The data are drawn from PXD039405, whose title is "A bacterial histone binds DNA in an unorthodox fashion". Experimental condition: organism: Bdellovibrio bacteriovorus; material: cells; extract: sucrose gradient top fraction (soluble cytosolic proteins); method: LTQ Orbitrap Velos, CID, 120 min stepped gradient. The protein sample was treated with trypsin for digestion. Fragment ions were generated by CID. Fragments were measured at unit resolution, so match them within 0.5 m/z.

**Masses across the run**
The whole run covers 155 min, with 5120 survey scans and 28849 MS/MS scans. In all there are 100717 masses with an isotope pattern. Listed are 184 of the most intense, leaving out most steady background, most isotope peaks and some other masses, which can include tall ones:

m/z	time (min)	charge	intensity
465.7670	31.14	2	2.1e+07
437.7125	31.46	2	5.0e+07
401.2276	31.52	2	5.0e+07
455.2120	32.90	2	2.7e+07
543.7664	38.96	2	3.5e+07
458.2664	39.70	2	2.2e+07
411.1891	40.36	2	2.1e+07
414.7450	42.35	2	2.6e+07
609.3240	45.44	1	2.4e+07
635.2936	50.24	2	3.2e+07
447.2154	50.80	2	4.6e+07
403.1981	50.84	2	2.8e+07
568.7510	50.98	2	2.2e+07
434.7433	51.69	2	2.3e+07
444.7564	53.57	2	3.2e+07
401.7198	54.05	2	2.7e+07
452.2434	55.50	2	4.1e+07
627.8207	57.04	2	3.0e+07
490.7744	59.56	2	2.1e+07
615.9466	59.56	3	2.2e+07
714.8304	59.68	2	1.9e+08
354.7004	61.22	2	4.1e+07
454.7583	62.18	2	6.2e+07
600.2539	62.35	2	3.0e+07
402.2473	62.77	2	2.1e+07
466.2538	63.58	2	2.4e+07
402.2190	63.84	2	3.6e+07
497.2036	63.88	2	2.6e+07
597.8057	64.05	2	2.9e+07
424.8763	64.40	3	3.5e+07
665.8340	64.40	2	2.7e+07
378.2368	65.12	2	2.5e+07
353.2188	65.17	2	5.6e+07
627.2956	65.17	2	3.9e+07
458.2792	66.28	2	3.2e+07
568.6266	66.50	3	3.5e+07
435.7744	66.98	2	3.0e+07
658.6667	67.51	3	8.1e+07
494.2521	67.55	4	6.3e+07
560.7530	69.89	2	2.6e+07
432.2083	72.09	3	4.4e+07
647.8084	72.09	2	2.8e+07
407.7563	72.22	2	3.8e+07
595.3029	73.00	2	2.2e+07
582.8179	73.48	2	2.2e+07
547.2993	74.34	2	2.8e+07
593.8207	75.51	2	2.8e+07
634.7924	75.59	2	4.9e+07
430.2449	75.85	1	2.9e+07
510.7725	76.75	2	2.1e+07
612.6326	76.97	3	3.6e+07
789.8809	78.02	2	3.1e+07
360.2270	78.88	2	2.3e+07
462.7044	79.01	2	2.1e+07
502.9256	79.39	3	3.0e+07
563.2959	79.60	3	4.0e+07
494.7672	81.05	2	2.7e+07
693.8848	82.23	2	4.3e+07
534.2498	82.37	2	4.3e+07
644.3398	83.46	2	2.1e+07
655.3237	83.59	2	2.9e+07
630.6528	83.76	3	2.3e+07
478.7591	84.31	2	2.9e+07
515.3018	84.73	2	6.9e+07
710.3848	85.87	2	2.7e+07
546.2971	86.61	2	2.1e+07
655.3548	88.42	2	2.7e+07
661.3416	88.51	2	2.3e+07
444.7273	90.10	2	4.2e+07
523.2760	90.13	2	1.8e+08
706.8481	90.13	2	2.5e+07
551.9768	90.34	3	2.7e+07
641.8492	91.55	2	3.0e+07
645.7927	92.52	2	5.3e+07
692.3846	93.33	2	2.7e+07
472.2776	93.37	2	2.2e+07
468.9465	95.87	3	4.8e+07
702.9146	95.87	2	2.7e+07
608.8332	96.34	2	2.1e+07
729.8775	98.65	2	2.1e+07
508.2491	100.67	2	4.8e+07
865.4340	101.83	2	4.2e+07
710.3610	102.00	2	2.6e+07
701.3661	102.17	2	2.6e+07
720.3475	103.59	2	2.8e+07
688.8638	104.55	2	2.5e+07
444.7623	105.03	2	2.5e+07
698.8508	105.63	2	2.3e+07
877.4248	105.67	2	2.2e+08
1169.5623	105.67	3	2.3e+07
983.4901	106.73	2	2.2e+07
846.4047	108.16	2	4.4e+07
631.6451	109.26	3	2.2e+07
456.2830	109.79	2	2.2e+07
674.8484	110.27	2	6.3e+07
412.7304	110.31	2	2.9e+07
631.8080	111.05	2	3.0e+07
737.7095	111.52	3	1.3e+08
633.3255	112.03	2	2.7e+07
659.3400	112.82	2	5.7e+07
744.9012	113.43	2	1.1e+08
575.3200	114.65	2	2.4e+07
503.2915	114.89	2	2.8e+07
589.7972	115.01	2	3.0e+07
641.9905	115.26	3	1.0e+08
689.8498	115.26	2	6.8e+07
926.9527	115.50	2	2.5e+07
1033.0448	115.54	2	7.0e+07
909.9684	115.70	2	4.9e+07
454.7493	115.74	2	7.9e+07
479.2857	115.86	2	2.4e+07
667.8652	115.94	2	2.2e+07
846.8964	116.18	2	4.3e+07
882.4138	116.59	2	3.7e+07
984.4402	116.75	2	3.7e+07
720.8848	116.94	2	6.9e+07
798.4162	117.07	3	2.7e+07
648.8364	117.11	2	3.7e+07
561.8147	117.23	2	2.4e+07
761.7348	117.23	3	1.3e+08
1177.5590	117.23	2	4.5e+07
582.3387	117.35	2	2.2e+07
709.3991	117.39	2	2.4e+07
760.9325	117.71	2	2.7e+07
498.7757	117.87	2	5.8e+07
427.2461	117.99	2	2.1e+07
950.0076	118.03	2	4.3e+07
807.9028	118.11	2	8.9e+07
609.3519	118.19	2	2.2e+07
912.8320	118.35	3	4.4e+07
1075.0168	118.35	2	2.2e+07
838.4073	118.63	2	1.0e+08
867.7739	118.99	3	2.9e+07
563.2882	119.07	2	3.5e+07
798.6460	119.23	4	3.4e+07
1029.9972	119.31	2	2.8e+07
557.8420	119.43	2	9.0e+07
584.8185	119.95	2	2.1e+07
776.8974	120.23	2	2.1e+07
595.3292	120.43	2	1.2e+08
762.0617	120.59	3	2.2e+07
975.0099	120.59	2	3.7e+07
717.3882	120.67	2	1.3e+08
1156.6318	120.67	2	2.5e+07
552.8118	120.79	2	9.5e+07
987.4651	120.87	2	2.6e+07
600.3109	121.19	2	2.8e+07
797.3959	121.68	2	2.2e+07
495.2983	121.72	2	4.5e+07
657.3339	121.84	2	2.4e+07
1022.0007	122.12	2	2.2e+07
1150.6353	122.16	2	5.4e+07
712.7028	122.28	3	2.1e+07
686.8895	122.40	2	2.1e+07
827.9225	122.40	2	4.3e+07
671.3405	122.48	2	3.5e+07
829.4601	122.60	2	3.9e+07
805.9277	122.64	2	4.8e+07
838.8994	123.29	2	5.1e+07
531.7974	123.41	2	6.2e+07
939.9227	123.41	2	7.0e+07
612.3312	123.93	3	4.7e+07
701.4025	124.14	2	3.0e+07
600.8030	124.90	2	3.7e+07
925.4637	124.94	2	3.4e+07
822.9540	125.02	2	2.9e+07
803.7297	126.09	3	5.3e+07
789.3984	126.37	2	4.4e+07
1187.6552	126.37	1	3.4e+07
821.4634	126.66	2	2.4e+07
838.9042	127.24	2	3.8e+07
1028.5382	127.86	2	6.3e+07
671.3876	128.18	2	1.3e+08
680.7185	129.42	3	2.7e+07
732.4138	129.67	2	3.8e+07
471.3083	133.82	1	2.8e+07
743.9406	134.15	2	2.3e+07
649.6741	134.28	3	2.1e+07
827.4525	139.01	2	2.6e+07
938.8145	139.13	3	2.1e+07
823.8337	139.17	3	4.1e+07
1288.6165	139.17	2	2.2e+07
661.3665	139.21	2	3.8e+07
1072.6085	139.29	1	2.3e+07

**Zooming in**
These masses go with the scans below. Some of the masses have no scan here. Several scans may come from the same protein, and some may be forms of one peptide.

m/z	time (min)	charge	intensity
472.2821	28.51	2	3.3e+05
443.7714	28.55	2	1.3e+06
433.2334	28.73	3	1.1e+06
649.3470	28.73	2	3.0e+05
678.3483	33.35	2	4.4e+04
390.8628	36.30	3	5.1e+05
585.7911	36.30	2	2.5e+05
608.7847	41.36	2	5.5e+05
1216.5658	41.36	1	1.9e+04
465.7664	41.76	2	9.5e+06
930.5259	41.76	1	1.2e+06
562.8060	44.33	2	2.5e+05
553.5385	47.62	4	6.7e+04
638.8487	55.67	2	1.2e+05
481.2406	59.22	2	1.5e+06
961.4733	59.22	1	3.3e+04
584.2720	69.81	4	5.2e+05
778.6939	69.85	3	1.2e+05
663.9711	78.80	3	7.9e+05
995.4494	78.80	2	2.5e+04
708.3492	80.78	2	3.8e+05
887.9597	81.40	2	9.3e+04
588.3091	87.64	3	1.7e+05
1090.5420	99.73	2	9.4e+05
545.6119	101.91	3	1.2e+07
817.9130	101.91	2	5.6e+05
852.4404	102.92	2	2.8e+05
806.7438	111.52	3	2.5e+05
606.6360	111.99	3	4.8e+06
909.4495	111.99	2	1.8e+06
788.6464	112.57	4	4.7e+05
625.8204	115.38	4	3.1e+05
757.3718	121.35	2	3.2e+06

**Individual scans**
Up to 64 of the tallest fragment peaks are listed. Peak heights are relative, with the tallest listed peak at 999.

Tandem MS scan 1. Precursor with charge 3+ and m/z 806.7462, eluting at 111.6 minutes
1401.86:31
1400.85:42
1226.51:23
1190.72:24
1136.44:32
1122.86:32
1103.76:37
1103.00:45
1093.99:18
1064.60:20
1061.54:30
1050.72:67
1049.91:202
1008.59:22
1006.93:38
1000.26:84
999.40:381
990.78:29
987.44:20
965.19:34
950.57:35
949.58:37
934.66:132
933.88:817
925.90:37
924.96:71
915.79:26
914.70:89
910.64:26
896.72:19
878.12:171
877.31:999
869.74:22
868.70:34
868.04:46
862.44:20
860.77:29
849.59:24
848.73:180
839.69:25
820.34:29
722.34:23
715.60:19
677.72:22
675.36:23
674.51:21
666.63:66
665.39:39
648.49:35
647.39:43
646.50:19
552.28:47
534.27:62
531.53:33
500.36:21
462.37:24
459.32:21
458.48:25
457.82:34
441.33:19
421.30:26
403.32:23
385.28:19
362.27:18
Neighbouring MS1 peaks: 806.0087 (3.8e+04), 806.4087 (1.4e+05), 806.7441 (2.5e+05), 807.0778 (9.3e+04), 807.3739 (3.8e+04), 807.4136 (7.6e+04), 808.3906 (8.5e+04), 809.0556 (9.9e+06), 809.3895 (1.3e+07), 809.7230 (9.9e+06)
Best match: GDFTMIGGTHPIEFPAK[Carboxymethyl]VTVDK - 0.35
Interpreted peaks: 421.30: b4; 462.37: y4; 534.27: b5-H2O; 552.28: b5; 665.39: b6; 722.34: b7; 848.73: y15++; 862.44: b9-H2O; 877.31: y16++; 933.88: y17++; 999.40: y18++ or b10-H2O; 1049.91: y19++

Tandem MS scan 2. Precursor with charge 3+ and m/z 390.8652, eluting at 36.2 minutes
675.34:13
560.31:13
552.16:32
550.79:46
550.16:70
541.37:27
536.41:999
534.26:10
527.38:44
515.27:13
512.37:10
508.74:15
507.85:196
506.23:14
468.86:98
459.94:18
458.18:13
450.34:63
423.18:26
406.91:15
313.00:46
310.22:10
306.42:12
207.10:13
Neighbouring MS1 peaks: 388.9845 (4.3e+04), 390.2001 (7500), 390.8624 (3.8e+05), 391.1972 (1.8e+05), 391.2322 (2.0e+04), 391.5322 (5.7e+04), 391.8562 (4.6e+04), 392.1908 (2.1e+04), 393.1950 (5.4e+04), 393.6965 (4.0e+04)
Best match: VGDSHN[Deamidated]GGISVK - 0.98
Interpreted peaks: 450.34: y9++; 507.85: y10++; 527.38: y11-H2O++; 536.41: y11++

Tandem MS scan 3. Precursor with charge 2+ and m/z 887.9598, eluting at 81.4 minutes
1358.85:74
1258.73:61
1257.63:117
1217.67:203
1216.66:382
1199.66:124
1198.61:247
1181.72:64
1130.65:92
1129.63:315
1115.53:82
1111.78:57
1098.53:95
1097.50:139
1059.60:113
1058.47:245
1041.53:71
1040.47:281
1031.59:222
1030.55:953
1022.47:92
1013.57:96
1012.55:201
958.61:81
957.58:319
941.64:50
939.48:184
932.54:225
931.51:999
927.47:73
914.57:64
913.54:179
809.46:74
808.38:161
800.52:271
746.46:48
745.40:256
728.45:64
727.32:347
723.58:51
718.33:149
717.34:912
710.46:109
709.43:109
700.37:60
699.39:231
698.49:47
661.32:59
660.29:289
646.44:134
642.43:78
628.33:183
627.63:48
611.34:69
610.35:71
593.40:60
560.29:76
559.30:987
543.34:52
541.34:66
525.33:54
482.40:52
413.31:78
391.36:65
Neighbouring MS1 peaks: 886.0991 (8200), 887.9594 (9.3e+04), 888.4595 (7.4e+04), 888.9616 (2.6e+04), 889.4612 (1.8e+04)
Best match: VSETTQVVLTGTPADEK - 0.99
Interpreted peaks: 391.36: y3; 541.34: y5-H2O; 559.30: y5; 560.29: y5 iso1; 628.33: b6-H2O; 642.43: y6-H2O; 646.44: b6; 660.29: y6; 661.32: y6 iso1; 699.39: y7-H2O; 717.34: y7; 718.33: y7 iso1; 727.32: b7-H2O; 745.40: b7; 746.46: b7 iso1; 913.54: y9-H2O; 914.57: y9-H2O iso1; 931.51: y9; 932.54: y9 iso1; 939.48: b9-H2O; 957.58: b9; 958.61: b9 iso1; 1012.55: y10-H2O; 1030.55: y10; 1031.59: y10 iso1; 1058.47: b10; 1059.60: b10 iso1; 1115.53: b11; 1129.63: y11; 1130.65: y11 iso1; 1198.61: b12-H2O; 1216.66: b12; 1217.67: b12 iso1; 1257.63: y12; 1258.73: y12 iso1; 1358.85: y13

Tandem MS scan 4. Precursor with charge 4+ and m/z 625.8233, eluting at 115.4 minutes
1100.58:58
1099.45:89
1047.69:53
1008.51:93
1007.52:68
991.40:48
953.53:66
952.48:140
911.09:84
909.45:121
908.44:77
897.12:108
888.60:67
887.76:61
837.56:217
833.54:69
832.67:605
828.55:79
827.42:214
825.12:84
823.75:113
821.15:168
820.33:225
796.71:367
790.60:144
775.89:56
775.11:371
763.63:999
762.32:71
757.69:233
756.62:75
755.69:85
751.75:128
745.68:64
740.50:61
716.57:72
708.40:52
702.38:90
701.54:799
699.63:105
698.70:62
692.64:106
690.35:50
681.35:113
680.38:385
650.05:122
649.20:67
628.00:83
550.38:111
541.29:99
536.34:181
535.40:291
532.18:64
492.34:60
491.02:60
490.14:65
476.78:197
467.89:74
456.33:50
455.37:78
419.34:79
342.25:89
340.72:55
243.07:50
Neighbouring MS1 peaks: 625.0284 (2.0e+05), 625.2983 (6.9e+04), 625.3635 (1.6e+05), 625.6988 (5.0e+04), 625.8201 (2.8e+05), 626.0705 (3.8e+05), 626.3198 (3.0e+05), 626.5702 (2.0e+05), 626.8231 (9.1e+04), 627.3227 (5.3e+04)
Best match: LVGHLSTEDFFNAGK[Carbamidomethyl]FPTSTFK - 0.70
Interpreted peaks: 340.72: y6++; 476.78: b9++; 492.34: a5; 535.40: y9++; 550.38: b10++; 628.00: y11++; 680.38: y6; 681.35: y6 iso1; 690.35: b7-H2O; 701.54: y12++; 708.40: b7; 716.57: b13++; 763.63: y20+++; 775.11: y13++; 796.71: y21+++; 827.42: y7; 828.55: y7 iso1; 832.67: y14++; 837.56: b15++ or b8; 897.12: y15++; 911.09: b16++; 952.48: b9; 953.53: b9 iso1; 1047.69: y18++; 1099.45: b10; 1100.58: b10 iso1

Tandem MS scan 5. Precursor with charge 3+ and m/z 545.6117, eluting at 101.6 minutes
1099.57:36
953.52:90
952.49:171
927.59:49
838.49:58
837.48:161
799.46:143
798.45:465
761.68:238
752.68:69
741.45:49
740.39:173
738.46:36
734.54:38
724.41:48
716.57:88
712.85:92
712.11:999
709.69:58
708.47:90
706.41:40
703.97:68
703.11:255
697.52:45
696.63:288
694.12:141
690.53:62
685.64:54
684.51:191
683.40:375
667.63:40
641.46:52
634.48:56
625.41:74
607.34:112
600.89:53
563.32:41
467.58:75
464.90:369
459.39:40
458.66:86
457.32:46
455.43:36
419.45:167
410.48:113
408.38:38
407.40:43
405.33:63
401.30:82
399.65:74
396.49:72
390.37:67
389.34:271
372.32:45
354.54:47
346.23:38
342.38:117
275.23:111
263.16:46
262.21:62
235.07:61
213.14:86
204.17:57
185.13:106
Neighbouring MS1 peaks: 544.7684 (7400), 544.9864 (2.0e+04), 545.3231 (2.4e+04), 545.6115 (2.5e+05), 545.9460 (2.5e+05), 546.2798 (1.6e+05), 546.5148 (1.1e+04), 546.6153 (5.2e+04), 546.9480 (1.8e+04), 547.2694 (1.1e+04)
Best match: LVGHLSTEDFFNAGK - 0.99
Interpreted peaks: 185.13: a2; 204.17: y2; 213.14: b2; 275.23: y3; 342.38: y6++; 372.32: y4-NH3; 389.34: y4; 390.37: y4 iso1; 399.65: y7++; 407.40: b4; 410.48: b8-H2O++; 419.45: b8++; 607.34: b6; 683.40: y6; 684.51: y6 iso1; 703.11: y13-H2O++; 708.47: b7; 712.11: y13++; 716.57: b13++; 761.68: y14++; 798.45: y7; 799.46: y7 iso1; 837.48: b8; 838.49: b8 iso1; 927.59: y8; 952.49: b9; 953.52: b9 iso1; 1099.57: b10

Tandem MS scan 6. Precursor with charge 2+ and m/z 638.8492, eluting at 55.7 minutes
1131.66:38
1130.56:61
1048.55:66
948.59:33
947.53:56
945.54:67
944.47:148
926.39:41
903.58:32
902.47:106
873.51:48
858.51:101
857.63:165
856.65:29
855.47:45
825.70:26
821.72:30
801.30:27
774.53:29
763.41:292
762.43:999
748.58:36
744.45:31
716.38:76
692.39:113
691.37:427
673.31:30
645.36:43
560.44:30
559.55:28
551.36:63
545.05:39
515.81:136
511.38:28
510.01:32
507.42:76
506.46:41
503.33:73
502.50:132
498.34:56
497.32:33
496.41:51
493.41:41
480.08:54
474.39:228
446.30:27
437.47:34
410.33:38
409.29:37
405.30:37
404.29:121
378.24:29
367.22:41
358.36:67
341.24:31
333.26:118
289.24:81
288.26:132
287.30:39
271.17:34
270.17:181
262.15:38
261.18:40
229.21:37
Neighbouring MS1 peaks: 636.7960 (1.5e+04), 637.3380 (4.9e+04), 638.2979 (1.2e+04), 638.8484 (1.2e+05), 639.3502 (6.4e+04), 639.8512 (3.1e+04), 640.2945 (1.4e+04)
Best match: IDTK[Carbamidomethyl]ASTVAWK - 0.75
Interpreted peaks: 229.21: b2; 333.26: y2; 404.29: y3; 405.30: y3 iso1; 474.39: y8++; 498.34: b4-NH3; 503.33: y4; 515.81: y9-H2O++; 645.36: a6; 673.31: b6; 691.37: y6; 692.39: y6 iso1; 744.45: y7-H2O; 762.43: y7; 763.41: y7 iso1; 774.53: b7; 855.47: b8-H2O; 856.65: b8-H2O iso1; 873.51: b8; 944.47: b9; 945.54: b9 iso1; 947.53: y8; 948.59: y8 iso1; 1048.55: y9; 1130.56: b10; 1131.66: b10 iso1

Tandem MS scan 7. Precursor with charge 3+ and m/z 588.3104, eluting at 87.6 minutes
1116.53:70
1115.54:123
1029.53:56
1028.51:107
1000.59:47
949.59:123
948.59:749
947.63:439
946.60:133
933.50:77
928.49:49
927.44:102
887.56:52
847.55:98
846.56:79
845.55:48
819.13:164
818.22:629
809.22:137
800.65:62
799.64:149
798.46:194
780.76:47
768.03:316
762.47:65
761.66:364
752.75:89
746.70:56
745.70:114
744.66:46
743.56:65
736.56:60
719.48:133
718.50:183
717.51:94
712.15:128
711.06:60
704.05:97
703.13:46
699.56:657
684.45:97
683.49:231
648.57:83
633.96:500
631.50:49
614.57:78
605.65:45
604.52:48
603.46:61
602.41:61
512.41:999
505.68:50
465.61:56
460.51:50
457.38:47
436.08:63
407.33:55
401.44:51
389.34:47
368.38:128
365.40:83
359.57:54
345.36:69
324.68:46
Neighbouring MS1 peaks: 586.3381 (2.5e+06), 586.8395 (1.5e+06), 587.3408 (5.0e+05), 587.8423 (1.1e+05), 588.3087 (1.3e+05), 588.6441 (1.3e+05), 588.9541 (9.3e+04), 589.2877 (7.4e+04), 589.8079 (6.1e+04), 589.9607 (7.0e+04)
Against scan 5, this peptide measures about 128.10 Da heavier. Recurring here: that scan's y4, y7, y8, y13++ and y14++.
Best match: KLVGHLSTEDFFNAGK - 0.99
Interpreted peaks: 368.38: b7++; 389.34: y4; 631.50: b6-NH3; 648.57: b6; 683.49: y12++ or y6; 712.15: y13++; 717.51: b7-H2O; 718.50: b7-NH3; 761.66: y14++; 798.46: y7; 809.22: b15++ or y15-H2O++; 818.22: y15++; 927.44: y8; 928.49: y8 iso1; 1028.51: y9; 1029.53: y9 iso1; 1115.54: y10; 1116.53: y10 iso1

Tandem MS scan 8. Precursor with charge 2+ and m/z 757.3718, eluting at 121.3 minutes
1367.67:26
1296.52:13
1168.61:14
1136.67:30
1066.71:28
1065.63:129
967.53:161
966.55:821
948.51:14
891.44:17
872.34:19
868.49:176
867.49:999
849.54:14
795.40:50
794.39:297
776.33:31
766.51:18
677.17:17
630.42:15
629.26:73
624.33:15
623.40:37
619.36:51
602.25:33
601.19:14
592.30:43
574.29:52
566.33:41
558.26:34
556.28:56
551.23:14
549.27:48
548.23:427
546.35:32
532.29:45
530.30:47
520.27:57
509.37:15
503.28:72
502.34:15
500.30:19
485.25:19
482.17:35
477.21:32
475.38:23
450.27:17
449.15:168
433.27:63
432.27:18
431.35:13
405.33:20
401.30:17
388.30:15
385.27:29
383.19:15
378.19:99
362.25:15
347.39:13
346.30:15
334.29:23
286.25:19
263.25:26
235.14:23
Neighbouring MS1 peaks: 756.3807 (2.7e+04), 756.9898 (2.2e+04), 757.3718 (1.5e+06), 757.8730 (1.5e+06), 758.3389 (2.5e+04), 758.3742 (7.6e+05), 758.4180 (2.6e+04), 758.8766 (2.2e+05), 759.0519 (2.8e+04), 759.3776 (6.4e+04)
Best match: DFDAVVFPGGYGAAK - 0.99
Interpreted peaks: 235.14: a2; 263.25: b2; 346.30: y4; 378.19: b3; 449.15: b4; 450.27: b4 iso1; 520.27: a5; 530.30: b5-H2O; 548.23: b5; 566.33: y6; 619.36: a6; 623.40: y7; 624.33: y7 iso1; 629.26: b6-H2O; 630.42: b6-H2O iso1; 776.33: b7-H2O; 794.39: b7; 795.40: b7 iso1; 867.49: y9; 868.49: y9 iso1; 891.44: b8; 966.55: y10; 967.53: y10 iso1; 1065.63: y11; 1066.71: y11 iso1; 1136.67: y12; 1168.61: b11; 1367.67: b14

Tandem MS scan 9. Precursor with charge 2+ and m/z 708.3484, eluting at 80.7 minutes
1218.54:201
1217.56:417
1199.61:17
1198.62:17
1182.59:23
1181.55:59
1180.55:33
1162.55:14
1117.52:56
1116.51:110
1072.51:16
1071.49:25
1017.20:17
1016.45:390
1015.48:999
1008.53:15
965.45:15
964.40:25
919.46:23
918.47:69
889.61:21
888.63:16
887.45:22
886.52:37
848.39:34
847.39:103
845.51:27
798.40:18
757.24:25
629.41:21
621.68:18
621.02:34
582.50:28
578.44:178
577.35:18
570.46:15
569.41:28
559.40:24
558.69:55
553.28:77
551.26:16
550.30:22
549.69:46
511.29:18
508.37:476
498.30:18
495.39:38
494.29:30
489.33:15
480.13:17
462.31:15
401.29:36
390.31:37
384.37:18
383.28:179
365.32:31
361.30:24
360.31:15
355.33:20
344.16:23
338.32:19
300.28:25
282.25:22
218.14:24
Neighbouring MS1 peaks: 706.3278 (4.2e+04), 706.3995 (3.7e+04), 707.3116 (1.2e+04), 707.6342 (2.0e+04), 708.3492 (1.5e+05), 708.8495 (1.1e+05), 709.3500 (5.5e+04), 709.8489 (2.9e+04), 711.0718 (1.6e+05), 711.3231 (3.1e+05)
Best match: VVTTPAYMYGDAK - 0.99
Interpreted peaks: 218.14: y2; 282.25: b3-H2O; 300.28: b3; 383.28: b4-H2O; 384.37: b4-H2O iso1; 390.31: y4; 401.29: b4; 508.37: y9++; 553.28: y5; 558.69: y10++; 569.41: b6; 845.51: b8-H2O; 847.39: y7; 848.39: y7 iso1; 918.47: y8; 919.46: y8 iso1; 1008.53: b9-H2O; 1015.48: y9; 1016.45: y9 iso1; 1116.51: y10; 1117.52: y10 iso1; 1180.55: b11-H2O; 1181.55: b11-NH3; 1182.59: b11-NH3 iso1; 1217.56: y11; 1218.54: y11 iso1

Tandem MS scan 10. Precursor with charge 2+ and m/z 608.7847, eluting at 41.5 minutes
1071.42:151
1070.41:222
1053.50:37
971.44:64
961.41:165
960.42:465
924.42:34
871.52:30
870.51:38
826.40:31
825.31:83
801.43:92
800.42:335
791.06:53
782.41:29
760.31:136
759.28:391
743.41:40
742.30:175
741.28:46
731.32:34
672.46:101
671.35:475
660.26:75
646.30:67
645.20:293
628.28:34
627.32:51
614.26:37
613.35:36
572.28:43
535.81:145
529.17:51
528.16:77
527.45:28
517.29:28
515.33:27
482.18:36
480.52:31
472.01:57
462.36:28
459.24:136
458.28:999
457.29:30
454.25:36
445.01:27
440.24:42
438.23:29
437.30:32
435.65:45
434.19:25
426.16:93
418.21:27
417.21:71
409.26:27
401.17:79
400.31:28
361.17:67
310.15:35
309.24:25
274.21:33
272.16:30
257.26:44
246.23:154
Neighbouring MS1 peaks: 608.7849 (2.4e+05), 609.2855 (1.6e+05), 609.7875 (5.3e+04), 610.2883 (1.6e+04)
Best match: GAQC[Carbamidomethyl]EVNPDVK - 0.99
Interpreted peaks: 246.23: y2; 361.17: y3; 417.21: b4; 418.21: b4 iso1; 440.24: y4-H2O; 458.28: y4; 459.24: y4 iso1; 528.16: b5-H2O; 535.81: y9-H2O++; 572.28: y5; 627.32: b6-H2O; 645.20: b6; 646.30: b6 iso1; 671.35: y6; 672.46: y6 iso1; 731.32: a7; 741.28: b7-H2O; 742.30: b7-NH3; 743.41: b7-NH3 iso1; 759.28: b7; 760.31: b7 iso1; 782.41: y7-H2O; 800.42: y7; 801.43: y7 iso1; 960.42: y8; 961.41: y8 iso1; 971.44: b9; 1053.50: b10-NH3; 1070.41: b10

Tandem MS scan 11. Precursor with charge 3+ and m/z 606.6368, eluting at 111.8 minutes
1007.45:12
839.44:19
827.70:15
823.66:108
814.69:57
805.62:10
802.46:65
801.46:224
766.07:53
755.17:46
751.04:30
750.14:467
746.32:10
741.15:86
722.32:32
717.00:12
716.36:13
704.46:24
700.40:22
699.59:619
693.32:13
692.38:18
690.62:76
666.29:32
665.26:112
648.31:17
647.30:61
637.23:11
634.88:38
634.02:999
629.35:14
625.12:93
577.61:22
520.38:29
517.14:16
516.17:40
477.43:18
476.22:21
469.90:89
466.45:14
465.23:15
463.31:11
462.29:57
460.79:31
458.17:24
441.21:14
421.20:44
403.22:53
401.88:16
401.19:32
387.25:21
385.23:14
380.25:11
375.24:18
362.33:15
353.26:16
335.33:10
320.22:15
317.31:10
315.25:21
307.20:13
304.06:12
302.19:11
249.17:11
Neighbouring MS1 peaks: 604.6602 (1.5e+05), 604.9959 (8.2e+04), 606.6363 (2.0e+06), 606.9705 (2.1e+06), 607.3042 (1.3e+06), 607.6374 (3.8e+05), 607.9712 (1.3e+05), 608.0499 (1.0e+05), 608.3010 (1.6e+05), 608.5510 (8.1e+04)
Best match: GDFTMIGGTHPIEFPAK - 0.99
Interpreted peaks: 315.25: y3; 401.19: y7++; 403.22: b4-H2O; 421.20: b4; 462.29: y4; 463.31: y4 iso1; 469.90: y8++; 520.38: y9++; 625.12: y12-H2O++; 634.02: y12++; 647.30: b6-H2O; 648.31: b6-H2O iso1; 665.26: b6; 666.29: b6 iso1; 699.59: y13++; 704.46: y6; 722.32: b7; 741.15: y14-H2O++; 750.14: y14++; 801.46: y7; 802.46: y7 iso1; 823.66: y15++

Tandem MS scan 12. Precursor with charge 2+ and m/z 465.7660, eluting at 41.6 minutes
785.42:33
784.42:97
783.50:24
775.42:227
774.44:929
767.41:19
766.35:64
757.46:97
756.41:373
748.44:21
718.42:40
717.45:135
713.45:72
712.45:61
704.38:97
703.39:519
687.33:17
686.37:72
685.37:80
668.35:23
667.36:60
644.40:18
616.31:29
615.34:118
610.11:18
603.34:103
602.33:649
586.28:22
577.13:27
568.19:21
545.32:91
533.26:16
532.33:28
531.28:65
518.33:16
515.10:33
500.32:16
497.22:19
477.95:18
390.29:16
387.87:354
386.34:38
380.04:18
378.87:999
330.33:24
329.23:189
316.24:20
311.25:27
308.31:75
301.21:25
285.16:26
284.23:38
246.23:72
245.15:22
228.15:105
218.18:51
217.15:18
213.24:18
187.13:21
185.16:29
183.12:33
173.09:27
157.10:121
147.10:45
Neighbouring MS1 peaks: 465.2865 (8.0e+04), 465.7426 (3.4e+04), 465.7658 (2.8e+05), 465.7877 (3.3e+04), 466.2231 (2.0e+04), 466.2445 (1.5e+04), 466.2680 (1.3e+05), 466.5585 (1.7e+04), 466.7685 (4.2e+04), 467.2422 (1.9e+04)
Best match: GVATGEAVVK - 0.99
Interpreted peaks: 147.10: y1; 157.10: b2; 228.15: b3; 246.23: y2; 301.21: a4; 311.25: b4-H2O; 329.23: b4; 378.87: y8-H2O++; 386.34: b5; 387.87: y8++; 497.22: b6-H2O; 545.32: y5; 568.19: b7-H2O; 586.28: b7; 602.33: y6; 603.34: y6 iso1; 667.36: b8-H2O; 668.35: b8-H2O iso1; 703.39: y7; 704.38: y7 iso1; 756.41: a9 or y8-H2O; 766.35: b9-H2O; 767.41: b9-H2O iso1; 774.44: y8; 775.42: y8 iso1; 784.42: b9; 785.42: b9 iso1

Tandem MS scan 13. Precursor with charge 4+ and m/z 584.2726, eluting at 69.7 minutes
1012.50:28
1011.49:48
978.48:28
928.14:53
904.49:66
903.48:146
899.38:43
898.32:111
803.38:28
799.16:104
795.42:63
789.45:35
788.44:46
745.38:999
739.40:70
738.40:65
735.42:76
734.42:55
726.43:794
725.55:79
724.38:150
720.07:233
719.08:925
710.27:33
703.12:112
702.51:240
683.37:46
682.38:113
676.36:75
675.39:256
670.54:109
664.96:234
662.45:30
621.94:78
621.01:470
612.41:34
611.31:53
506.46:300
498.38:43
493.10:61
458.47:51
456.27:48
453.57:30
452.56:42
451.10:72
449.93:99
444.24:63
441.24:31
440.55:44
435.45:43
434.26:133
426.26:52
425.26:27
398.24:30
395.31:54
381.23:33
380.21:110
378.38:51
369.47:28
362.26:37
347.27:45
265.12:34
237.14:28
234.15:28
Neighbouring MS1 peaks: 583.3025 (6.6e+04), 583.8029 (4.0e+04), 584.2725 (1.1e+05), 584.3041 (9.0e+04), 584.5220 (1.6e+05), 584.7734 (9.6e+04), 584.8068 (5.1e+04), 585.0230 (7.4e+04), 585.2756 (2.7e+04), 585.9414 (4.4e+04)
Best match: TGAIHEEC[Carbamidomethyl]PVNDYITDRESK - 0.99
Interpreted peaks: 234.15: y2; 449.93: b8++; 506.46: y8++; 621.01: y10++; 664.96: y16+++; 670.54: y11++; 702.51: y17+++; 719.08: y12++; 726.43: y18+++; 735.42: y6; 738.40: b7; 745.38: y19+++; 799.16: y13++; 898.32: b8; 899.38: b8 iso1; 928.14: y15++; 1011.49: y8; 1012.50: y8 iso1

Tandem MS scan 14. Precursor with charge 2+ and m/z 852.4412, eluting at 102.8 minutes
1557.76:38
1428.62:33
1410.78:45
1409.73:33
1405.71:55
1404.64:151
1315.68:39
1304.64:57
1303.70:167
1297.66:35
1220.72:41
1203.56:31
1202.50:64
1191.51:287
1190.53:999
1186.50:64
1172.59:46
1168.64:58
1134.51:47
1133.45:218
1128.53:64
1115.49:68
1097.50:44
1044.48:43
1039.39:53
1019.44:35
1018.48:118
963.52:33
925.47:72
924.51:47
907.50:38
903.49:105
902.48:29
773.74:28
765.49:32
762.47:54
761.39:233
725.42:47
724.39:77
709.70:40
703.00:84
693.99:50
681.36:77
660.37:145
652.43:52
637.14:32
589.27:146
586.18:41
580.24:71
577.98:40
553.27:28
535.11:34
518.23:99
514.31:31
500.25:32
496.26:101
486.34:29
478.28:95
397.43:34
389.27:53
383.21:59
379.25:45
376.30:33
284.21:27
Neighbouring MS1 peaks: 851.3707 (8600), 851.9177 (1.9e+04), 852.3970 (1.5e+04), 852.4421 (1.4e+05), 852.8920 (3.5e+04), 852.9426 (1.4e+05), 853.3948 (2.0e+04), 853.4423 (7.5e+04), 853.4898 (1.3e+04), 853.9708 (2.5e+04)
Best match: VTVTIGDDAATAAEIEK - 0.99
Interpreted peaks: 383.21: b4-H2O; 389.27: y3; 486.34: a5; 496.26: b5-H2O; 500.25: y4-H2O; 514.31: b5; 518.23: y4; 553.27: b6-H2O; 589.27: y5; 652.43: y13++; 660.37: y6; 703.00: y14++; 761.39: y7; 762.47: y7 iso1; 903.49: y9; 925.47: b10-H2O; 1018.48: y10; 1019.44: y10 iso1; 1044.48: b11; 1097.50: b12-H2O; 1133.45: y11; 1134.51: y11 iso1; 1168.64: b13-H2O; 1172.59: y12-H2O; 1186.50: b13; 1190.53: y12; 1191.51: y12 iso1; 1297.66: b14-H2O; 1303.70: y13; 1304.64: y13 iso1; 1315.68: b14; 1404.64: y14; 1405.71: y14 iso1; 1410.78: b15-H2O; 1428.62: b15; 1557.76: b16

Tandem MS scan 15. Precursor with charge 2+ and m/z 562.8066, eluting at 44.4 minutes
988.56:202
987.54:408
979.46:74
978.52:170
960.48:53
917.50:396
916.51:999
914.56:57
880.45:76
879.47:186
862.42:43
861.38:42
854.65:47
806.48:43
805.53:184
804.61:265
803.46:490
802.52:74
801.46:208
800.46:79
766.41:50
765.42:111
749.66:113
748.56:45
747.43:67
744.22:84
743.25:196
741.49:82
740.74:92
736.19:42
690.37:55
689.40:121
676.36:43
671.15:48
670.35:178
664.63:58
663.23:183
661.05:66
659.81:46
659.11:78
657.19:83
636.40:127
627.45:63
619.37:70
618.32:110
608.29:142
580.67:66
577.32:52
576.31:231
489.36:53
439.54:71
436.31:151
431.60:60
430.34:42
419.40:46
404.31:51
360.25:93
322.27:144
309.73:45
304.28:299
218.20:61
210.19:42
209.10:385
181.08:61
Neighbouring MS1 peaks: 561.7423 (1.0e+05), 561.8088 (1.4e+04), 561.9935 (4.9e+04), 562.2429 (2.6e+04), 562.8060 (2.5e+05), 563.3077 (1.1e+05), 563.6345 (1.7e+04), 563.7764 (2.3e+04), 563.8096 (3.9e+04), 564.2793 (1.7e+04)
Best match: HALNISENVK - 0.99
Interpreted peaks: 181.08: a2; 209.10: b2; 304.28: b3-H2O; 322.27: b3; 360.25: y3; 436.31: b4; 489.36: y4; 576.31: y5; 577.32: y5 iso1; 618.32: b6-H2O; 636.40: b6; 689.40: y6; 690.37: y6 iso1; 747.43: b7-H2O; 765.42: b7; 766.41: b7 iso1; 803.46: y7; 804.61: y7 iso1; 861.38: b8-H2O; 862.42: b8-NH3; 879.47: b8; 880.45: b8 iso1; 916.51: y8; 917.50: y8 iso1; 960.48: b9-H2O; 978.52: b9; 979.46: b9 iso1; 987.54: y9; 988.56: y9 iso1

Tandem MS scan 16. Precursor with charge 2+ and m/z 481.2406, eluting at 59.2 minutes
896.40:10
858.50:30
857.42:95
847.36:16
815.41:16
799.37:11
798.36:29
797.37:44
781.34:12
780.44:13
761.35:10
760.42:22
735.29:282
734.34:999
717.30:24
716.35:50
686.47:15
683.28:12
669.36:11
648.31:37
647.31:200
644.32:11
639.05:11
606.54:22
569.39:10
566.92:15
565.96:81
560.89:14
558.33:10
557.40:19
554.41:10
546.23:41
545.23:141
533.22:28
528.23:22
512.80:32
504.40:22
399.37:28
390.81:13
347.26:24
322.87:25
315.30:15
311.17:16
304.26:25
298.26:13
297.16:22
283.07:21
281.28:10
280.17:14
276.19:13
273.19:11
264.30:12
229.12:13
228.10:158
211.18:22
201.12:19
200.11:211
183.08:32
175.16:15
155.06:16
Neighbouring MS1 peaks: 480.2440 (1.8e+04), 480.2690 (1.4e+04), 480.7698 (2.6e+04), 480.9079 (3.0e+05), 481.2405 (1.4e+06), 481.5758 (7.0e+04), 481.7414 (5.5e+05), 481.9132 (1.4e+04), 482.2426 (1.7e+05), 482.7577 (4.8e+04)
Best match: NLSNWAEK - 0.99
Interpreted peaks: 200.11: a2; 211.18: b2-NH3; 228.10: b2; 297.16: b3-H2O; 347.26: y3; 533.22: y4; 647.31: y5; 648.31: y5 iso1; 716.35: y6-H2O; 734.34: y6; 735.29: y6 iso1; 797.37: b7-H2O

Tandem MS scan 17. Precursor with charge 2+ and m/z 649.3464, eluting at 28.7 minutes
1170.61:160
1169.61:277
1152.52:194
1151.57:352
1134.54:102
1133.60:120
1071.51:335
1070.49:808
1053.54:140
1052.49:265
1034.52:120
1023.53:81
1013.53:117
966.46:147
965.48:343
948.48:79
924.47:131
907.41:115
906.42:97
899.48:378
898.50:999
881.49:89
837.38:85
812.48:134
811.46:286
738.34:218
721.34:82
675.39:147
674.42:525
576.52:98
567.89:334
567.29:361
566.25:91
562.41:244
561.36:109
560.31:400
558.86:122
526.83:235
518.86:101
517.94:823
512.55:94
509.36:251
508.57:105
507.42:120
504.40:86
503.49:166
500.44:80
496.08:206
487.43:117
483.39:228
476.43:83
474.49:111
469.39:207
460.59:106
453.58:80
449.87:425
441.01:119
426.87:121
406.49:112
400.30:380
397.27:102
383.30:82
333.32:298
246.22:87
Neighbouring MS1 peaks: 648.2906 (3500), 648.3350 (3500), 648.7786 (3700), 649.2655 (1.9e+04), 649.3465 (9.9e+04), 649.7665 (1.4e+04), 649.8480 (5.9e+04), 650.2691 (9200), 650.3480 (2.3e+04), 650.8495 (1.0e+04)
Best match: KVGDSHNGGISVK - 0.99
Interpreted peaks: 246.22: y2; 333.32: y3; 400.30: b4; 449.87: y9++; 507.42: y10++; 560.31: y6; 561.36: y6 iso1; 674.42: y7; 675.39: y7 iso1; 721.34: b7-NH3; 738.34: b7; 811.46: y8; 812.48: y8 iso1; 881.49: y9-NH3; 898.50: y9; 899.48: y9 iso1; 948.48: b10-NH3; 965.48: b10; 966.46: b10 iso1; 1013.53: y10; 1034.52: b11-H2O; 1052.49: b11; 1070.49: y11; 1071.51: y11 iso1; 1133.60: b12-H2O; 1151.57: b12; 1169.61: y12; 1170.61: y12 iso1

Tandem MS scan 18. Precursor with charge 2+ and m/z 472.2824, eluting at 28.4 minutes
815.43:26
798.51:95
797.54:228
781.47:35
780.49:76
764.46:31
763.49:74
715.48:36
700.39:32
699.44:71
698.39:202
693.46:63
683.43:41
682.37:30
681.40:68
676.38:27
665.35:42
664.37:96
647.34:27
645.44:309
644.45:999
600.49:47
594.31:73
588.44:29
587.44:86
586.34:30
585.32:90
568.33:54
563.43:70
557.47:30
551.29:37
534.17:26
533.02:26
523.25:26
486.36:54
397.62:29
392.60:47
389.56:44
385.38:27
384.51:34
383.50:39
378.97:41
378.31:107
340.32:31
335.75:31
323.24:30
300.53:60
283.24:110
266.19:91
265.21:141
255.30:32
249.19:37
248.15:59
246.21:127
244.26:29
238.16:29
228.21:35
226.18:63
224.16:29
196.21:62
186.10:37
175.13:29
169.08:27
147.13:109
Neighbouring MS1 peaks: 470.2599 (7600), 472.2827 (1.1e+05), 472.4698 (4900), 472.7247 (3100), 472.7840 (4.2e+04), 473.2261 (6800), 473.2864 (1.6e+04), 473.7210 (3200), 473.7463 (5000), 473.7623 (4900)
Best match: NK[Carbamidomethyl]GEVLVK - 0.75
Interpreted peaks: 147.13: y1; 228.21: y2-H2O; 246.21: y2; 283.24: b2-NH3; 486.36: b4; 568.33: b5-NH3; 585.32: b5; 586.34: b5 iso1; 587.44: y5; 588.44: y5 iso1; 644.45: y6; 645.44: y6 iso1; 681.40: b6-NH3; 682.37: b6-NH3 iso1; 698.39: b6; 699.44: b6 iso1; 780.49: b7-NH3; 781.47: b7-NH3 iso1; 797.54: b7; 798.51: b7 iso1

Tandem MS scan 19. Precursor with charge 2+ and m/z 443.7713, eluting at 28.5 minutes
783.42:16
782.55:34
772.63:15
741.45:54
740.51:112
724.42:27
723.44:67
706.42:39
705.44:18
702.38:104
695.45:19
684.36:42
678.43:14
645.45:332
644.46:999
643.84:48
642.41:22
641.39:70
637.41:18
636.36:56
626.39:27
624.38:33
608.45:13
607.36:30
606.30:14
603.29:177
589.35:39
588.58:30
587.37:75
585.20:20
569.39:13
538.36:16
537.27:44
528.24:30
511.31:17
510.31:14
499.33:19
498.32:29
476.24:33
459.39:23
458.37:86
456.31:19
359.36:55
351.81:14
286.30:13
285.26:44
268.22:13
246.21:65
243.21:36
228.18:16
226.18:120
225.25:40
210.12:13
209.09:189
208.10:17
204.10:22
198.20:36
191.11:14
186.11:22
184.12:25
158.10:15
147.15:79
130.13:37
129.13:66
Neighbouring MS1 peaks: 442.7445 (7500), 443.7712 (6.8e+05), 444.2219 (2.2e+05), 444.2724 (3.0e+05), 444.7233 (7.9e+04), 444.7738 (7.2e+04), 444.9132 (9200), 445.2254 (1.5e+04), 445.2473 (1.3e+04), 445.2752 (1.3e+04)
Best match: NKGEVLVK - 0.99
Interpreted peaks: 129.13: y1-H2O; 147.15: y1; 225.25: b2-H2O; 226.18: b2-NH3; 243.21: b2; 246.21: y2; 359.36: y3; 458.37: y4; 459.39: y4 iso1; 528.24: b5; 587.37: y5; 624.38: b6-NH3; 626.39: y6-H2O; 641.39: b6; 642.41: b6 iso1; 644.46: y6; 645.45: y6 iso1; 723.44: b7-NH3; 724.42: b7-NH3 iso1; 740.51: b7; 741.45: b7 iso1

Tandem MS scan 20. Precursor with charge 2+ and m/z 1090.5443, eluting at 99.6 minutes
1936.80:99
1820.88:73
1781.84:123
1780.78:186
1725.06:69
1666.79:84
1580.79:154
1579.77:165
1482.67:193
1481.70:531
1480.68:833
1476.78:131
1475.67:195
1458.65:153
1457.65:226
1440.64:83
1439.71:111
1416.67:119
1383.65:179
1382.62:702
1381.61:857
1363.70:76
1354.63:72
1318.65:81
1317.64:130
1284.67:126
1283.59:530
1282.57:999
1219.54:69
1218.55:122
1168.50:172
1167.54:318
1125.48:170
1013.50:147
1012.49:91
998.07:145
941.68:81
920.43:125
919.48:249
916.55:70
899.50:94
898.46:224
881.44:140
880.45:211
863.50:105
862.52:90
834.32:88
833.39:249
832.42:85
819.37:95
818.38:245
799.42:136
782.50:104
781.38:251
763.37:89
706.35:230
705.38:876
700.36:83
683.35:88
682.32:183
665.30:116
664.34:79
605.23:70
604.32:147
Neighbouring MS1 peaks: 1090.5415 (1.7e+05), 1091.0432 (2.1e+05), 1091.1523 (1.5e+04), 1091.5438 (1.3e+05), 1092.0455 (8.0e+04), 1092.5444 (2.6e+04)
Best match: GQLTGGSVVVDM[Oxidation]TTITNEDVK - 0.99
Interpreted peaks: 604.32: y5; 605.23: y5 iso1; 682.32: b8-H2O; 700.36: b8; 705.38: y6; 706.35: y6 iso1; 781.38: b9-H2O; 782.50: b9-H2O iso1; 799.42: b9; 818.38: y7; 819.37: y7 iso1; 862.52: y16++; 880.45: b10-H2O; 898.46: b10; 899.50: b10 iso1; 919.48: y8; 920.43: y8 iso1; 941.68: y18++; 998.07: y19++; 1013.50: b11; 1167.54: y10; 1168.50: y10 iso1; 1282.57: y11; 1283.59: y11 iso1; 1363.70: y12-H2O; 1381.61: y12; 1382.62: y12 iso1; 1457.65: b15-H2O; 1475.67: b15; 1476.78: b15 iso1; 1480.68: y13; 1481.70: y13 iso1; 1579.77: y14; 1580.79: y14 iso1; 1666.79: y15; 1780.78: y17; 1781.84: y17 iso1

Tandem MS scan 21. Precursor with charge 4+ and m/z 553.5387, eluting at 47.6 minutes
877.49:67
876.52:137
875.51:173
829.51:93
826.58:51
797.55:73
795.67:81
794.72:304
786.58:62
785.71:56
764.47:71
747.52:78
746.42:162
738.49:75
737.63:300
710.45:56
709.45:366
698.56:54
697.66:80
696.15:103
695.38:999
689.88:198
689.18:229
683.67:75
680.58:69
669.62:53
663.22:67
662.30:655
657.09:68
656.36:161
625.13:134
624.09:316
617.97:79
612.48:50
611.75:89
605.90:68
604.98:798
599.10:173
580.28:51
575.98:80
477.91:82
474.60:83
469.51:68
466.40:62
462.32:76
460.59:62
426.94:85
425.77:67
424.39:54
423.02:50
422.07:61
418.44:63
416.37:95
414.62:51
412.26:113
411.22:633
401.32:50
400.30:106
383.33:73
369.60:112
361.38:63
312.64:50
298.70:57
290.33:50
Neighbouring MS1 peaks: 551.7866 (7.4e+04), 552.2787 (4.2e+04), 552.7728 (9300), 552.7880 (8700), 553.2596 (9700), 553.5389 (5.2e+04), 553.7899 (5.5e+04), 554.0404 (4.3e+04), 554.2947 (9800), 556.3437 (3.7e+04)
Best match: unassigned

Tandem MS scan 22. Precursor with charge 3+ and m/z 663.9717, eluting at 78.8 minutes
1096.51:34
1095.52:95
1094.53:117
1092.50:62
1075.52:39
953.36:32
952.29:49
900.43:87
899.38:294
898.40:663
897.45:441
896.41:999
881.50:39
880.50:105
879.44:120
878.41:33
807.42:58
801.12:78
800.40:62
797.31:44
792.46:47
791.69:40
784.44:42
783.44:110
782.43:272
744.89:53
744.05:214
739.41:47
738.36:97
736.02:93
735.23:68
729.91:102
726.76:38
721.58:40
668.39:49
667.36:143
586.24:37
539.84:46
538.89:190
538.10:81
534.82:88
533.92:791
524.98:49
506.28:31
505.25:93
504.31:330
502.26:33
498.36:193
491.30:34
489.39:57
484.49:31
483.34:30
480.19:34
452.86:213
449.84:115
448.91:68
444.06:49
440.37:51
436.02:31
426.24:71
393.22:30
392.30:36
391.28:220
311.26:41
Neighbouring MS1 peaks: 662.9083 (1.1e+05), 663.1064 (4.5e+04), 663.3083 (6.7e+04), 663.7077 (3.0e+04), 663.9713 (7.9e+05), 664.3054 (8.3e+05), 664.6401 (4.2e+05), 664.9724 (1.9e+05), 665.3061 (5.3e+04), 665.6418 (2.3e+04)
Compared with scan 13, the neutral mass is about 344.17 Da lighter. Recurring here: scan 13's b7, b8 and b8++. Moved by the same mass: that scan's y6 to 391.28 (y3 here), y8 to 667.36 (y5 here).
Best match: TGAIHEEC[Carbamidomethyl]PVNDYITDR - 0.99
Interpreted peaks: 391.28: y3; 392.30: y3 iso1; 449.84: b8++; 480.19: b5; 498.36: b9++ or y8++; 504.31: y4; 505.25: y4 iso1; 538.89: b10-H2O++; 667.36: y5; 668.39: y5 iso1; 738.36: b7; 739.41: b7 iso1; 744.05: b13++; 782.43: y6; 783.44: y6 iso1; 800.40: b14++; 878.41: y7-H2O; 879.44: y7-NH3; 896.41: y7; 897.45: y7 iso1; 898.40: b8; 899.38: b8 iso1; 1075.52: y9-NH3; 1092.50: y9; 1094.53: b10; 1095.52: b10 iso1

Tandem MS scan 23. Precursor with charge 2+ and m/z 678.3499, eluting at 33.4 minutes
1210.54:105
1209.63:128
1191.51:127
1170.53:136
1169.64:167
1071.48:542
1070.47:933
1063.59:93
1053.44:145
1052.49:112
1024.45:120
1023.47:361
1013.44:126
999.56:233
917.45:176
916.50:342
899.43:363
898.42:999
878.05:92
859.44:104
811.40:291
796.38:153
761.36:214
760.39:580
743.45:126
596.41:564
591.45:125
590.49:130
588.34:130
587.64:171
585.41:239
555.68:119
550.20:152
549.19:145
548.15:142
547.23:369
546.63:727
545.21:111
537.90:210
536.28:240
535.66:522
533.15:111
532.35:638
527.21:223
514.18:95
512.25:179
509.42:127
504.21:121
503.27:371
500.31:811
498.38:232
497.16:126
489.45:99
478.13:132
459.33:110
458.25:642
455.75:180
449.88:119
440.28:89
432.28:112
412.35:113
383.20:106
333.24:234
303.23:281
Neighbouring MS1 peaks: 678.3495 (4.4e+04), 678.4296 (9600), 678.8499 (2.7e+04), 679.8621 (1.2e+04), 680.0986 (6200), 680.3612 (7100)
Compared with scan 17, this peptide measures about 58.01 Da heavier. Recurring here: that scan's y3, y8, y9, y9++, y10, y11 and y12. Moved by the same mass: that scan's b4 to 458.25, b7 to 796.38, b10 to 1023.47, b12 to 1209.63.
Best match: K[Carboxymethyl]VGDSHNGGISVK - 0.75
Interpreted peaks: 333.24: y3; 449.88: y9++; 458.25: b4; 459.33: b4 iso1; 503.27: y5; 504.21: y5 iso1; 527.21: b5-H2O; 535.66: y11++; 545.21: b5; 585.41: y12++; 796.38: b7; 811.40: y8; 898.42: y9; 899.43: y9 iso1; 1013.44: y10; 1023.47: b10; 1024.45: b10 iso1; 1052.49: y11-H2O; 1053.44: y11-NH3; 1070.47: y11; 1071.48: y11 iso1; 1169.64: y12; 1170.53: y12 iso1; 1191.51: b12-H2O; 1209.63: b12; 1210.54: b12 iso1

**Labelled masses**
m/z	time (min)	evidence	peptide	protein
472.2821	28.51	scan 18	NK[Carbamidomethyl]GEVLVK (uncertain)	YCE I like family protein (Q6MLK7), if the peptide is right
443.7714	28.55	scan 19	NKGEVLVK	YCE I like family protein (Q6MLK7)
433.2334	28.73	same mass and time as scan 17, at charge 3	KVGDSHNGGISVK	YCE I like family protein (Q6MLK7)
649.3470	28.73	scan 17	KVGDSHNGGISVK	YCE I like family protein (Q6MLK7)
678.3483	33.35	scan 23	K[Carboxymethyl]VGDSHNGGISVK (uncertain)	YCE I like family protein (Q6MLK7), if the peptide is right
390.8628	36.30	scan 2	VGDSHN[Deamidated]GGISVK	YCE I like family protein (Q6MLK7)
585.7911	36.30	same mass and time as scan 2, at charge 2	VGDSHN[Deamidated]GGISVK	YCE I like family protein (Q6MLK7)
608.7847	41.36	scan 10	GAQC[Carbamidomethyl]EVNPDVK	elb
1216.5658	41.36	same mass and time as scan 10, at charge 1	GAQC[Carbamidomethyl]EVNPDVK	elb
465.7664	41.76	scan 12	GVATGEAVVK	YCE I like family protein (Q6MLK7)
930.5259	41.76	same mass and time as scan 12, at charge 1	GVATGEAVVK	YCE I like family protein (Q6MLK7)
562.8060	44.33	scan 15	HALNISENVK	Uncharacterized protein (Q6MPZ7)
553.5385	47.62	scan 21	unknown	-
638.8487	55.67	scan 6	IDTK[Carbamidomethyl]ASTVAWK (uncertain)	YCE I like family protein (Q6MLK7), if the peptide is right
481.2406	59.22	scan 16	NLSNWAEK	elb
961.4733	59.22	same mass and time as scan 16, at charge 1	NLSNWAEK	elb
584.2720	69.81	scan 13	TGAIHEEC[Carbamidomethyl]PVNDYITDRESK	elb
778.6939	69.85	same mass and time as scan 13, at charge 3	TGAIHEEC[Carbamidomethyl]PVNDYITDRESK	elb
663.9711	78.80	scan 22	TGAIHEEC[Carbamidomethyl]PVNDYITDR	elb
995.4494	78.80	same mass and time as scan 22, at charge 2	TGAIHEEC[Carbamidomethyl]PVNDYITDR	elb
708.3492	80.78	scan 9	VVTTPAYMYGDAK	elb
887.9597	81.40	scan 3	VSETTQVVLTGTPADEK	Uncharacterized protein (Q6MPZ7)
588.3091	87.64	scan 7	KLVGHLSTEDFFNAGK	YCE I like family protein (Q6MLK7)
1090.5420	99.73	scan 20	GQLTGGSVVVDM[Oxidation]TTITNEDVK	YCE I like family protein (Q6MLK7)
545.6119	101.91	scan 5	LVGHLSTEDFFNAGK	YCE I like family protein (Q6MLK7)
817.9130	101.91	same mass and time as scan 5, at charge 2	LVGHLSTEDFFNAGK	YCE I like family protein (Q6MLK7)
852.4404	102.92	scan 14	VTVTIGDDAATAAEIEK	elb
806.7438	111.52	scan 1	GDFTMIGGTHPIEFPAK[Carboxymethyl]VTVDK (only a guess)	YCE I like family protein (Q6MLK7), if the peptide is right
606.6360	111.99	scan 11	GDFTMIGGTHPIEFPAK	YCE I like family protein (Q6MLK7)
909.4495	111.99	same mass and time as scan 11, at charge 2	GDFTMIGGTHPIEFPAK	YCE I like family protein (Q6MLK7)
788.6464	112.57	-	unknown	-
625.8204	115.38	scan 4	LVGHLSTEDFFNAGK[Carbamidomethyl]FPTSTFK (uncertain)	YCE I like family protein (Q6MLK7), if the peptide is right
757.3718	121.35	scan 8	DFDAVVFPGGYGAAK	elb

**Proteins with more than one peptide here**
- Scans 2, 5, 7, 11, 12, 17, 19 and 20: 8 peptides of YCE I like family protein (Bd2001, Q6MLK7). These scans cover residues 39-51, 60-80, 87-102, 118-142 and 148-157 of its 196 residues. Scans 1, 4, 6, 18 and 23 may belong here too.
- Scans 3 and 15: 2 peptides of Uncharacterized protein (Bd0691, Q6MPZ7). These scans cover residues 151-160 and 211-227 of its 345 residues.
- Scans 8, 9, 10, 13, 14, 16 and 22: 7 peptides of Enhancing lycopene biosynthesis protein 2 (elb, Q6MQ93). These scans cover residues 84-117 and 149-198 of its 217 residues.